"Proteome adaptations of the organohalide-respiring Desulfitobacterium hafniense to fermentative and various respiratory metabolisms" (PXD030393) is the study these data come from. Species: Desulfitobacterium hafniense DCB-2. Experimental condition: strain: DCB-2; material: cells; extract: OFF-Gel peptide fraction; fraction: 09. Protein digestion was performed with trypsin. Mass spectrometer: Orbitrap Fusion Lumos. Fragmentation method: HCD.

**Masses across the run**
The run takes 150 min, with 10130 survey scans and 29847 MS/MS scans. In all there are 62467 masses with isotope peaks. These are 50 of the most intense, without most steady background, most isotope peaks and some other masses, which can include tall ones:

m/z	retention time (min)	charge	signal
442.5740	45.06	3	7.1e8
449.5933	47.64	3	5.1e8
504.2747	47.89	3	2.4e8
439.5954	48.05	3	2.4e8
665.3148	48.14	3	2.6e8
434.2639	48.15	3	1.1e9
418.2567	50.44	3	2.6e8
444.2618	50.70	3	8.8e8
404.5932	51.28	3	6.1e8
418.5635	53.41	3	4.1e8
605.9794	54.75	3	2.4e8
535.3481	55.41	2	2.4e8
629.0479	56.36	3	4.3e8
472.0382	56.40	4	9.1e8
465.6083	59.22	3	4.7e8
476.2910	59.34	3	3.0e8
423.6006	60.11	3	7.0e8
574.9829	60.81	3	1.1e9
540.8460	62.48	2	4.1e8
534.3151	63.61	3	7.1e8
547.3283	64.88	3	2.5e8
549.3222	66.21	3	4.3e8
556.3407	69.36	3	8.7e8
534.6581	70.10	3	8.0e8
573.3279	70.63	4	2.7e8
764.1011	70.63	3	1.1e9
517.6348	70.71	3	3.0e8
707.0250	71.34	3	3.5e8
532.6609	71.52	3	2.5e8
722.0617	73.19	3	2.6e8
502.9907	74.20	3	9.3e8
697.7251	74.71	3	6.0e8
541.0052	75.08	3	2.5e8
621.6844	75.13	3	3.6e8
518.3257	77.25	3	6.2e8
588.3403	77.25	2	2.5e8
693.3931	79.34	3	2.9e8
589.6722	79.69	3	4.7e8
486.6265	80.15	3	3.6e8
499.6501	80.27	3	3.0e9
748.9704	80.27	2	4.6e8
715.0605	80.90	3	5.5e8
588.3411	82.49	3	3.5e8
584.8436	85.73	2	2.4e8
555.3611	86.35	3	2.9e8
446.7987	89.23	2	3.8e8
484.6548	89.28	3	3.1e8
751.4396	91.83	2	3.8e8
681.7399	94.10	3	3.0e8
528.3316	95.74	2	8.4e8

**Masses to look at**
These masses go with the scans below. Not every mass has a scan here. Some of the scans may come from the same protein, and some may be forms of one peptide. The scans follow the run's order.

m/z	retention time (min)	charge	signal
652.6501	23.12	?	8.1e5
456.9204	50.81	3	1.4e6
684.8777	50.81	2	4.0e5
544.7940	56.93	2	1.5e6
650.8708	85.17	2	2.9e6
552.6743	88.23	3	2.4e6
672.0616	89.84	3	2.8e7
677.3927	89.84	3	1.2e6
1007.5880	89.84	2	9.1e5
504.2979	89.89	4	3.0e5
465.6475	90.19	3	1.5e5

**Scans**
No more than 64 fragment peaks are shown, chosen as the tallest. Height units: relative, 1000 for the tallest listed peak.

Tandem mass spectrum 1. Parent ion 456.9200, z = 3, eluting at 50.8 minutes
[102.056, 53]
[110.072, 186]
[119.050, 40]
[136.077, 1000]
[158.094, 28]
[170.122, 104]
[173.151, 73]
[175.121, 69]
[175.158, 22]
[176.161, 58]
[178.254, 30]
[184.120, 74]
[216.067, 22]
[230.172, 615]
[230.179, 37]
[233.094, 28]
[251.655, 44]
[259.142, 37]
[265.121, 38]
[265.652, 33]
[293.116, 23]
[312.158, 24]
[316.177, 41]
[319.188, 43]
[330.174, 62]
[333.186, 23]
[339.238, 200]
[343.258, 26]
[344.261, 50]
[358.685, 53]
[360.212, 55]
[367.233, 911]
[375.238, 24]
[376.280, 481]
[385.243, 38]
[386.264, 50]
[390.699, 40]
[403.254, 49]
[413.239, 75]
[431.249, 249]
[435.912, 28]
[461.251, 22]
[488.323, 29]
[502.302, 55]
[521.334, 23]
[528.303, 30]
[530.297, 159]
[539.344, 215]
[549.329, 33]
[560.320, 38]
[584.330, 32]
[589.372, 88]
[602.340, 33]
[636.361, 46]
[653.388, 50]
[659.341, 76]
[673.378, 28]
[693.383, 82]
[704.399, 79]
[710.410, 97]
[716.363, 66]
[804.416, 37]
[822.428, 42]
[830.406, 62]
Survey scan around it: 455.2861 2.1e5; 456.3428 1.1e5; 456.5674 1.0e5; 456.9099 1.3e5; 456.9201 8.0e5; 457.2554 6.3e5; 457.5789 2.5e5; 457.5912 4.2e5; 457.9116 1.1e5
Peptide call: (tmt)-HYEGNYK(tmt) (0.99)
From: DNA-directed DNA polymerase (Dhaf_0061, B8FY25)
Peak annotations: 376.280 = y1; 539.344 = y2; 653.388 = y3; 710.410 = y4; 367.233 = b1; 184.120 = b1^2; 530.297 = b2; 265.652 = b2^2; 659.341 = b3; 330.174 = b3^2; 716.363 = b4; 358.685 = b4^2; 830.406 = b5; 521.334 = y2-H2O; 636.361 = y3-NH3; 693.383 = y4-NH3; 822.428 = y5-NH3; 339.238 = a1; 502.302 = a2; 265.121 = internal-YE-CO; 293.116 = internal-YE; 102.056 = immonium E; 110.072 = immonium H; 136.077 = immonium Y; 230.172 = whole tag

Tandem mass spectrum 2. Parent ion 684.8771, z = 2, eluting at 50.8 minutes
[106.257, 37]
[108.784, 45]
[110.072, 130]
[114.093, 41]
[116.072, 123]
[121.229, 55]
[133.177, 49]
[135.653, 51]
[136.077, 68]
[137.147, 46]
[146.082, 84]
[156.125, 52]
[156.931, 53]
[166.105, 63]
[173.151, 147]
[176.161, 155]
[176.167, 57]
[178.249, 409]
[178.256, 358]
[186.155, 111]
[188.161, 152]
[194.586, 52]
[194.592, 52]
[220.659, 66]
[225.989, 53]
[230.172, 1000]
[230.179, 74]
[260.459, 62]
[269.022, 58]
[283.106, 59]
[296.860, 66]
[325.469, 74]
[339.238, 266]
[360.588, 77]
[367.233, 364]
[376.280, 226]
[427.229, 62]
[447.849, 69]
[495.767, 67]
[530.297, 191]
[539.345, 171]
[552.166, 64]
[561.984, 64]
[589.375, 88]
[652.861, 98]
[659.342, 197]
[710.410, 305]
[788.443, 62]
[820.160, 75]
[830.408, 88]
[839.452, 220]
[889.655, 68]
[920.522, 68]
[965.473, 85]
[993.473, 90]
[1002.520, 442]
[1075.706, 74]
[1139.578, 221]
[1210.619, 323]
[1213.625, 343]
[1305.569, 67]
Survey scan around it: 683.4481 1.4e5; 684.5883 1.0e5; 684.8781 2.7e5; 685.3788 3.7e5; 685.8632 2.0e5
The same neutral mass as scan 1, in a different charge state and at about the same time. Recurring here: scan 1's b1, b2, b3, b5, y1, y2 and y4.
Peptide call: (tmt)-HYEGNYK(tmt) (0.98)
From: DNA-directed DNA polymerase (Dhaf_0061, B8FY25)
Peak annotations: 376.280 = y1; 539.345 = y2; 710.410 = y4; 839.452 = y5; 1002.520 = y6; 367.233 = b1; 530.297 = b2; 659.342 = b3; 830.408 = b5; 993.473 = b6; 339.238 = a1; 965.473 = a6; 110.072 = immonium H; 136.077 = immonium Y; 230.172 = whole tag

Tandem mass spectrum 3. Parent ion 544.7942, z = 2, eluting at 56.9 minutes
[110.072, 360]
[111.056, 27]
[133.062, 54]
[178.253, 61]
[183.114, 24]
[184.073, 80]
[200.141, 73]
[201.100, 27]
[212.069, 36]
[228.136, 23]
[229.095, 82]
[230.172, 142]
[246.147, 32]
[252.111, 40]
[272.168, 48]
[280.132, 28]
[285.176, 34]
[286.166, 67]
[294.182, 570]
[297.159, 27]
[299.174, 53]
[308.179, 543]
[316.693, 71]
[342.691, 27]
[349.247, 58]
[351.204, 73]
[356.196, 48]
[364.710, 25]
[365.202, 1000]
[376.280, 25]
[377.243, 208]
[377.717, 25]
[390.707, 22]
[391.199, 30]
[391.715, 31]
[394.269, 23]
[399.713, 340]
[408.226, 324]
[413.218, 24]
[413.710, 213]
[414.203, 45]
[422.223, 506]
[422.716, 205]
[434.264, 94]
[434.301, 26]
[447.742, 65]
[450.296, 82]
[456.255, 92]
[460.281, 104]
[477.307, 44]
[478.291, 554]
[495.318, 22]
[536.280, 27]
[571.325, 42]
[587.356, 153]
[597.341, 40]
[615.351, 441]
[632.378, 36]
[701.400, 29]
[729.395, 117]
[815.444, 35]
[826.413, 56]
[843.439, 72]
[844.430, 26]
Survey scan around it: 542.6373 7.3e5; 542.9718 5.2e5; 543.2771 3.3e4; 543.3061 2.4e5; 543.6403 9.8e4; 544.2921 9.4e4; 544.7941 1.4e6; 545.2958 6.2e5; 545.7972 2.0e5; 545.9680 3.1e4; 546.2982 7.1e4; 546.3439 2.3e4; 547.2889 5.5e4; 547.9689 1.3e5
Peptide call: (tmt)-FTHNNIN (0.98)
From: Glyoxalase/bleomycin resistance protein/dioxygenase (Dhaf_4885, B8G0E3)
Peak annotations: 133.062 = y1; 246.147 = y2; 377.243 = b1; 478.291 = b2; 615.351 = b3; 729.395 = b4; 365.202 = b4^2; 843.439 = b5; 422.223 = b5^2; 228.136 = y2-H2O; 460.281 = b2-H2O; 597.341 = b3-H2O; 356.196 = b4-H2O^2; 826.413 = b5-NH3; 413.218 = b5-H2O^2; 413.710 = b5-NH3^2; 349.247 = a1; 450.296 = a2; 587.356 = a3; 701.400 = a4; 815.444 = a5; 536.280 = p-NH3^2; 201.100 = internal-NN-CO; 229.095 = internal-NN; 252.111 = internal-HN; 110.072 = immonium H; 230.172 = whole tag

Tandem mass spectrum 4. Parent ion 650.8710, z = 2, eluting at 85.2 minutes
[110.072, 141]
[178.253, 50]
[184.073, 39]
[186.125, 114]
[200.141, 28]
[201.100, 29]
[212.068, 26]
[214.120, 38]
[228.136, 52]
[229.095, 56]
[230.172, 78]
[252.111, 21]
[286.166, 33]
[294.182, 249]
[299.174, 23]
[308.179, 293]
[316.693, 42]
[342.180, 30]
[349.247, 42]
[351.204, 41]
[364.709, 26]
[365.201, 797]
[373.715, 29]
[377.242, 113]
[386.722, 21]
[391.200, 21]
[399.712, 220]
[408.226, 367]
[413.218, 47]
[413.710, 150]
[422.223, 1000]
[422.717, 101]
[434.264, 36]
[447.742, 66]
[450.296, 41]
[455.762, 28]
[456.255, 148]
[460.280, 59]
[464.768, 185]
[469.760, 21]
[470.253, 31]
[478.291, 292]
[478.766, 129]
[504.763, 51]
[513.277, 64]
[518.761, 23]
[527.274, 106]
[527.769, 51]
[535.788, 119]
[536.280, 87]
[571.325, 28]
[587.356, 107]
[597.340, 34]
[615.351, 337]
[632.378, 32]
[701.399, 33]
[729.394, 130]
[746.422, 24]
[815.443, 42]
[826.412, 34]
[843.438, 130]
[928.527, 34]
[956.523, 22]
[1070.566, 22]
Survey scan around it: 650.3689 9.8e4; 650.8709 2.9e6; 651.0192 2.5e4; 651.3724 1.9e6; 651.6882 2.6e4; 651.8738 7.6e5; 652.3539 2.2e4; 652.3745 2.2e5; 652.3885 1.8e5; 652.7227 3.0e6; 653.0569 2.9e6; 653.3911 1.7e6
Relative to scan 3, this peptide measures about 212.15 Da heavier. Recurring here: that scan's b1, b2, b3, b4, b4^2, b5 and b5^2.
Peptide call: (tmt)-FTHNNINVL (0.98)
From: Glyoxalase/bleomycin resistance protein/dioxygenase (Dhaf_4885, B8G0E3)
Peak annotations: 377.242 = b1; 478.291 = b2; 615.351 = b3; 729.394 = b4; 365.201 = b4^2; 843.438 = b5; 422.223 = b5^2; 956.523 = b6; 478.766 = b6^2; 1070.566 = b7; 535.788 = b7^2; 460.280 = b2-H2O; 597.340 = b3-H2O; 826.412 = b5-NH3; 413.218 = b5-H2O^2; 413.710 = b5-NH3^2; 469.760 = b6-H2O^2; 470.253 = b6-NH3^2; 527.274 = b7-NH3^2; 349.247 = a1; 450.296 = a2; 587.356 = a3; 701.399 = a4; 815.443 = a5; 928.527 = a6; 186.125 = internal-NV-CO; 200.141 = internal-NI-CO; 201.100 = internal-NN-CO; 214.120 = internal-NV; 228.136 = internal-NI; 229.095 = internal-NN; 252.111 = internal-HN; 342.180 = internal-NNI; 110.072 = immonium H; 230.172 = whole tag

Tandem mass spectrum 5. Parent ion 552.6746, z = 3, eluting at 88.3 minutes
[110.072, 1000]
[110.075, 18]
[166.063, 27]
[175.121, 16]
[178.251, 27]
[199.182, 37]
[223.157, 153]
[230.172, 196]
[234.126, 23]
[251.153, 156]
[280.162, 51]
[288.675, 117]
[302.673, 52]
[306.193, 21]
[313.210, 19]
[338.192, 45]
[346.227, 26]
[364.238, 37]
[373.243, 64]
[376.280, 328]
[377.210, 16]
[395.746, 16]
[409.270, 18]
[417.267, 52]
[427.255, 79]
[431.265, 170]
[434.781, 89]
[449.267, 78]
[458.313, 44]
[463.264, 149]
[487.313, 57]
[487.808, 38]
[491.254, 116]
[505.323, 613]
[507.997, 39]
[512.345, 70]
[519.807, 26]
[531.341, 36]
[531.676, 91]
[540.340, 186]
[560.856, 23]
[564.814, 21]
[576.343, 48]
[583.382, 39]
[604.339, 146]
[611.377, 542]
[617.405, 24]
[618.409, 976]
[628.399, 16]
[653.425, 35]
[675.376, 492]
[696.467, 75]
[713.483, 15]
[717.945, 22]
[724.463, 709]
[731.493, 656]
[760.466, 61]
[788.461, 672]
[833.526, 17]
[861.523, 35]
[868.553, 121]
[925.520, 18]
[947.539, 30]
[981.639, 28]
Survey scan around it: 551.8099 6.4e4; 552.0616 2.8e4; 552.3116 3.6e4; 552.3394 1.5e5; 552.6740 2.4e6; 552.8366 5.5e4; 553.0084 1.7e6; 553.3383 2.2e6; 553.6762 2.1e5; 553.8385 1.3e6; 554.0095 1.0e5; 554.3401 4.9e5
Peptide call: (tmt)-M(ox)NIALHLIEK(tmt) (0.99)
From: DNA-directed DNA polymerase (Dhaf_0061, B8FY25)
Peak annotations: 376.280 = y1; 505.323 = y2; 618.409 = y3; 731.493 = y4; 868.553 = y5; 434.781 = y5^2; 981.639 = y6; 583.382 = y8^2; 377.210 = b1; 491.254 = b2; 604.339 = b3; 675.376 = b4; 788.461 = b5; 925.520 = b6; 463.264 = b6^2; 519.807 = b7^2; 487.313 = y2-H2O; 713.483 = y4-H2O; 427.255 = b2-CH4SO; 540.340 = b3-CH4SO; 611.377 = b4-CH4SO; 724.463 = b5-CH4SO; 861.523 = b6-CH4SO; 760.466 = a5; 531.341 = p-CH4SO^3; 223.157 = internal-LH-CO; 251.153 = internal-LH; 364.238 = internal-LHL; 110.072 = immonium H; 230.172 = whole tag

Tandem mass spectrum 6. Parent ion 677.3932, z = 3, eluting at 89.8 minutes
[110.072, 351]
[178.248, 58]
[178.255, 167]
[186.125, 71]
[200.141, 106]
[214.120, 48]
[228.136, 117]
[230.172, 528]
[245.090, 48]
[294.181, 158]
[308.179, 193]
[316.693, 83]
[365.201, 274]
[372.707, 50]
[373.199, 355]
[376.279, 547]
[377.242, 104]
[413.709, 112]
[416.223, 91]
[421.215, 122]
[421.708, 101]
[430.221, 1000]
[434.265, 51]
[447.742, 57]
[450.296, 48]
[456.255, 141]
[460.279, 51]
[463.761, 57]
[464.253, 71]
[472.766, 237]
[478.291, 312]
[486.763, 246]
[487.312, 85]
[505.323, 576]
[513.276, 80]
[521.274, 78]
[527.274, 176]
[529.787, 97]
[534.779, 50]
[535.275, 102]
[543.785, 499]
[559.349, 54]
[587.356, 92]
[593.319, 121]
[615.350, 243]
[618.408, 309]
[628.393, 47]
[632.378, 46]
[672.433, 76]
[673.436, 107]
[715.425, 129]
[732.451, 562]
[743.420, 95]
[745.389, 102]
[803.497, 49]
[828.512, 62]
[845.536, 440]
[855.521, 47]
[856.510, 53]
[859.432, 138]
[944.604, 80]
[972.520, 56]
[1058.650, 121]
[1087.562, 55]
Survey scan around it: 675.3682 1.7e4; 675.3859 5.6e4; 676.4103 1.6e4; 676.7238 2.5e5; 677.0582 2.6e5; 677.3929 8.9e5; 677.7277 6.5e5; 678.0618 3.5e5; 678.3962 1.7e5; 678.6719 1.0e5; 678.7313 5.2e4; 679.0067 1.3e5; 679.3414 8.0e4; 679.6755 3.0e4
Peptide call: no reliable match

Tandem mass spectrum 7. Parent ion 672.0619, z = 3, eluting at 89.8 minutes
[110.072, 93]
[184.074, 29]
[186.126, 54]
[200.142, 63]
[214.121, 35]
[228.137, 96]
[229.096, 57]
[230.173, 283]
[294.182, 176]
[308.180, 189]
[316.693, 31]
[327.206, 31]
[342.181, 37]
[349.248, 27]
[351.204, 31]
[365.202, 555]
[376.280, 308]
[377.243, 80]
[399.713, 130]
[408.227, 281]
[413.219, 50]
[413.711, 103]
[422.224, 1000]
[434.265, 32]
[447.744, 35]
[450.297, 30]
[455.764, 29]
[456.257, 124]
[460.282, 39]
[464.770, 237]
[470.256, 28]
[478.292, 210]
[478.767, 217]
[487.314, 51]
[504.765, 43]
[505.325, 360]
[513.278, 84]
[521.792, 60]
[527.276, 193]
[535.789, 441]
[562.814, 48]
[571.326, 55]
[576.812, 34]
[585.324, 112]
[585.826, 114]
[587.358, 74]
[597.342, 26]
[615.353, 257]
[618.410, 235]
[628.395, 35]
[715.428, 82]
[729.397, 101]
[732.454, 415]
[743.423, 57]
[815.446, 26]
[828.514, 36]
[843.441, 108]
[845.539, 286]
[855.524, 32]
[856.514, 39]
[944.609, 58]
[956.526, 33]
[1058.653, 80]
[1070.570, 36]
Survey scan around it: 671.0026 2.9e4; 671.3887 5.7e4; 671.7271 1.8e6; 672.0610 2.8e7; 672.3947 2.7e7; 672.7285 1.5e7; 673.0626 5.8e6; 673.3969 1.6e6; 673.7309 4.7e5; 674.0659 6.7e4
Relative to scan 4, the neutral mass is about 713.44 Da heavier. Shared peaks include scan 4's b4, b4^2, b5, b5^2, b6, b6^2, b7 and b7^2.
Peptide call: (tmt)-FTHNNINVLNLEK(tmt) (0.99)
From: Glyoxalase/bleomycin resistance protein/dioxygenase (Dhaf_4885, B8G0E3)
Peak annotations: 376.280 = y1; 505.325 = y2; 618.410 = y3; 732.454 = y4; 845.539 = y5; 944.609 = y6; 1058.653 = y7; 377.243 = b1; 478.292 = b2; 615.353 = b3; 308.180 = b3^2; 729.397 = b4; 365.202 = b4^2; 843.441 = b5; 422.224 = b5^2; 956.526 = b6; 478.767 = b6^2; 1070.570 = b7; 535.789 = b7^2; 585.324 = b8^2; 487.314 = y2-H2O; 715.428 = y4-NH3; 828.514 = y5-NH3; 460.282 = b2-H2O; 597.342 = b3-H2O; 413.219 = b5-H2O^2; 413.711 = b5-NH3^2; 470.256 = b6-NH3^2; 527.276 = b7-NH3^2; 576.812 = b8-NH3^2; 349.248 = a1; 450.297 = a2; 587.358 = a3; 815.446 = a5; 186.126 = internal-NV-CO; 200.142 = internal-NI-CO; 214.121 = internal-NV; 228.137 = internal-NI; 229.096 = internal-NN; 327.206 = internal-INV; 342.181 = internal-NNI; 110.072 = immonium H; 230.173 = whole tag; 585.826 = b8^2 iso1

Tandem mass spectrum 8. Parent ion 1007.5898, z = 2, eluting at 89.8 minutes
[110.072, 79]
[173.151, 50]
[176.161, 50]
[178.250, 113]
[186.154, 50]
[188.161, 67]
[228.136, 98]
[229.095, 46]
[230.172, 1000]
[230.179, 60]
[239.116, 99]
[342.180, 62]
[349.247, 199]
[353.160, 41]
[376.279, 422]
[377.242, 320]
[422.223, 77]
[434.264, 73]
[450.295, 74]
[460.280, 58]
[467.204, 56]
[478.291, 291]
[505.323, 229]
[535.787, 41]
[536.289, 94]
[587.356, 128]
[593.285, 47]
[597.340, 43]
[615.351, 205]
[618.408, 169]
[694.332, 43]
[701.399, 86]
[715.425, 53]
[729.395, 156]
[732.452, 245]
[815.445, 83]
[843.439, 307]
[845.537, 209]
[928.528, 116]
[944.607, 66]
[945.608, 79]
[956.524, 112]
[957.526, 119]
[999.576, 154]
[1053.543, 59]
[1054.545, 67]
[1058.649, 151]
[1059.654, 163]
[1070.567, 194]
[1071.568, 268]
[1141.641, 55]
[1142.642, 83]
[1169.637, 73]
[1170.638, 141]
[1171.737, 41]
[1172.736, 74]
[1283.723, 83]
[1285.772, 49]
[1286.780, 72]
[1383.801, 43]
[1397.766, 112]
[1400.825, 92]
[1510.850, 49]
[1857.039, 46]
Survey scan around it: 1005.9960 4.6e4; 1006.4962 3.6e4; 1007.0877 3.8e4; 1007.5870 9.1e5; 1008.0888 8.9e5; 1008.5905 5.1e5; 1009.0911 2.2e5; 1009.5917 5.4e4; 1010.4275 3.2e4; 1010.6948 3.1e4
Same neutral mass as scan 7, in a different charge state and at about the same time. The peaks in common include scan 7's b7^2, y1, y2, y3, y4, y5, y6 and y7.
Peptide call: (tmt)-FTHNNINVLNLEK(tmt) (0.99)
From: Glyoxalase/bleomycin resistance protein/dioxygenase (Dhaf_4885, B8G0E3)
Peak annotations: 376.279 = y1; 505.323 = y2; 618.408 = y3; 732.452 = y4; 845.537 = y5; 944.607 = y6; 1058.649 = y7; 1171.737 = y8; 1285.772 = y9; 377.242 = b1; 478.291 = b2; 615.351 = b3; 729.395 = b4; 843.439 = b5; 956.524 = b6; 1070.567 = b7; 535.787 = b7^2; 1169.637 = b8; 715.425 = y4-NH3; 460.280 = b2-H2O; 597.340 = b3-H2O; 1053.543 = b7-NH3; 349.247 = a1; 450.295 = a2; 587.356 = a3; 701.399 = a4; 815.445 = a5; 928.528 = a6; 1141.641 = a8; 228.136 = internal-NI; 229.095 = internal-NN; 239.116 = internal-TH; 342.180 = internal-NNI; 353.160 = internal-THN; 467.204 = internal-THNN; 110.072 = immonium H; 230.172 = whole tag; 945.608 = y6 iso1; 957.526 = b6 iso1; 1054.545 = b7-NH3 iso1; 1059.654 = y7 iso1; 1286.780 = y9 iso1

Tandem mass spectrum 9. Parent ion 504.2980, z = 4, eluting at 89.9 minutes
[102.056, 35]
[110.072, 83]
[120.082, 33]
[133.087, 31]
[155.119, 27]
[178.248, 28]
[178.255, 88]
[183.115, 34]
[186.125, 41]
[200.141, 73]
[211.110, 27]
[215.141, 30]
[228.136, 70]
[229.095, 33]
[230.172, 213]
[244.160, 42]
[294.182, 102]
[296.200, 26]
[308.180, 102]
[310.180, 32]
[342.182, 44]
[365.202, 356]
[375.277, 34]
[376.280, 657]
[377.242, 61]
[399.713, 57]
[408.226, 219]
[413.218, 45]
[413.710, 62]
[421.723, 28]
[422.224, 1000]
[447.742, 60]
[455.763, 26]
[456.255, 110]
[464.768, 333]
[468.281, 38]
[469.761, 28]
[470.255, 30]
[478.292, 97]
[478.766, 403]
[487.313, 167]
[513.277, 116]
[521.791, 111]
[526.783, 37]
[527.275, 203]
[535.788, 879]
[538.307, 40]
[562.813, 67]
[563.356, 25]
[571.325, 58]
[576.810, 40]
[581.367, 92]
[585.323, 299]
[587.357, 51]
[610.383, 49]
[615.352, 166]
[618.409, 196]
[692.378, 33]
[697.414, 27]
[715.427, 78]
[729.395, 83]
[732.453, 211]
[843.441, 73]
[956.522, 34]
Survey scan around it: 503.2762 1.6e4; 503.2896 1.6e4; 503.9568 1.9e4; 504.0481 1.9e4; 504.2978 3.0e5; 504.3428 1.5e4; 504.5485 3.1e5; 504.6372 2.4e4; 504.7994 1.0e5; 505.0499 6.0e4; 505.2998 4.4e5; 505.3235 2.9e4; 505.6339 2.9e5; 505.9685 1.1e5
The same neutral mass as scan 7, at another charge and at about the same time. The peaks in common include scan 7's b5^2, b6, b6^2, b7^2, b8^2, y1, y3 and y4.
Peptide call: (tmt)-FTHNNINVLNLEK(tmt) (0.99)
From: Glyoxalase/bleomycin resistance protein/dioxygenase (Dhaf_4885, B8G0E3)
Peak annotations: 376.280 = y1; 618.409 = y3; 732.453 = y4; 377.242 = b1; 478.292 = b2; 615.352 = b3; 308.180 = b3^2; 729.395 = b4; 365.202 = b4^2; 843.441 = b5; 422.224 = b5^2; 956.522 = b6; 478.766 = b6^2; 535.788 = b7^2; 585.323 = b8^2; 487.313 = y2-H2O; 244.160 = y2-H2O^2; 715.427 = y4-NH3; 413.218 = b5-H2O^2; 413.710 = b5-NH3^2; 469.761 = b6-H2O^2; 470.255 = b6-NH3^2; 526.783 = b7-H2O^2; 527.275 = b7-NH3^2; 576.810 = b8-NH3^2; 587.357 = a3; 200.141 = internal-NI-CO; 228.136 = internal-NI; 229.095 = internal-NN; 342.182 = internal-NNI; 102.056 = immonium E; 110.072 = immonium H; 120.082 = immonium F; 230.172 = whole tag

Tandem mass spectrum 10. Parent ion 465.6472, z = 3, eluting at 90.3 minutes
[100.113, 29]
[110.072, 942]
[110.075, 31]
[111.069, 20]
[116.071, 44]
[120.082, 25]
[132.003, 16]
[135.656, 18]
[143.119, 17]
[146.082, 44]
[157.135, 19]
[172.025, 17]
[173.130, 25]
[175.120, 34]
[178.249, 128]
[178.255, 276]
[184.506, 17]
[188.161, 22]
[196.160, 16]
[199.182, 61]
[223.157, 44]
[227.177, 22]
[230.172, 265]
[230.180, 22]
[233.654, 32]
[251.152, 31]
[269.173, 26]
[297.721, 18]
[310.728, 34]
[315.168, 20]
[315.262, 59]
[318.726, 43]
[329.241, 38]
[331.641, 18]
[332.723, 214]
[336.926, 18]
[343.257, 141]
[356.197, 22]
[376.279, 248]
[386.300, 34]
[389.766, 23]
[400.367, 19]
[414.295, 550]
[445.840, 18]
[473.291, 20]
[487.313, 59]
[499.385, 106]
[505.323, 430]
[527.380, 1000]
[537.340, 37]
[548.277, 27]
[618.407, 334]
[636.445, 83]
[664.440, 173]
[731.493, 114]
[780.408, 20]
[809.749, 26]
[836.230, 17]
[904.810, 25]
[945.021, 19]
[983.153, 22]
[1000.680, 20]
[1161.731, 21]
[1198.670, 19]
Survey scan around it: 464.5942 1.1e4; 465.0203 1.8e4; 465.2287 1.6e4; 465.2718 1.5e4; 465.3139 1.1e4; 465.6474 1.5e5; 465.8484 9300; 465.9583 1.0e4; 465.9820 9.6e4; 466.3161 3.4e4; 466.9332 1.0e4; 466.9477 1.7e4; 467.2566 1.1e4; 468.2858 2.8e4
Compared with scan 5, this peptide measures about 261.08 Da lighter. Shared peaks include that scan's y1, y2, y3 and y4. Shifted by that mass, divided by the ion's charge: scan 5's b3 to 343.257 (b1 here), b4 to 414.295 (b2 here), b5 to 527.380 (b3 here), b6 to 664.440 (b4 here), b6^2 to 332.723 (b4^2 here).
Peptide call: (tmt)-IALHLIEK(tmt) (0.99)
From: DNA-directed DNA polymerase (Dhaf_0061, B8FY25)
Peak annotations: 376.279 = y1; 505.323 = y2; 618.407 = y3; 731.493 = y4; 343.257 = b1; 414.295 = b2; 527.380 = b3; 664.440 = b4; 332.723 = b4^2; 487.313 = y2-H2O; 315.262 = a1; 386.300 = a2; 499.385 = a3; 636.445 = a4; 199.182 = internal-LI-CO; 223.157 = internal-LH-CO; 227.177 = internal-LI; 251.152 = internal-LH; 110.072 = immonium H; 230.172 = whole tag

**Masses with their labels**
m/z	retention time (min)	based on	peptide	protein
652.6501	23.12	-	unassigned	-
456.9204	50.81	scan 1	(tmt)-HYEGNYK(tmt)	DNA-directed DNA polymerase (B8FY25)
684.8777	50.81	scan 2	(tmt)-HYEGNYK(tmt)	DNA-directed DNA polymerase (B8FY25)
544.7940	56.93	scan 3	(tmt)-FTHNNIN	Glyoxalase/bleomycin resistance protein/dioxygenase (B8G0E3)
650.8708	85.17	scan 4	(tmt)-FTHNNINVL	Glyoxalase/bleomycin resistance protein/dioxygenase (B8G0E3)
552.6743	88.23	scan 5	(tmt)-M(ox)NIALHLIEK(tmt)	DNA-directed DNA polymerase (B8FY25)
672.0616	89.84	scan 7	(tmt)-FTHNNINVLNLEK(tmt)	Glyoxalase/bleomycin resistance protein/dioxygenase (B8G0E3)
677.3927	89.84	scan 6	unassigned	-
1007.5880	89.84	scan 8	(tmt)-FTHNNINVLNLEK(tmt)	Glyoxalase/bleomycin resistance protein/dioxygenase (B8G0E3)
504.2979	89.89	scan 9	(tmt)-FTHNNINVLNLEK(tmt)	Glyoxalase/bleomycin resistance protein/dioxygenase (B8G0E3)
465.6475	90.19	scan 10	(tmt)-IALHLIEK(tmt)	DNA-directed DNA polymerase (B8FY25)

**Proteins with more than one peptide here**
- Scans 1, 2, 5 and 10: 3 peptides of DNA-directed DNA polymerase (Dhaf_0061, B8FY25). These scans cover residues 1-10 and 95-101 of its 282 residues.
- Scans 3, 4, 7, 8 and 9: 3 peptides of Glyoxalase/bleomycin resistance protein/dioxygenase (Dhaf_4885, B8G0E3). These scans cover residues 7-19 of its 126 residues.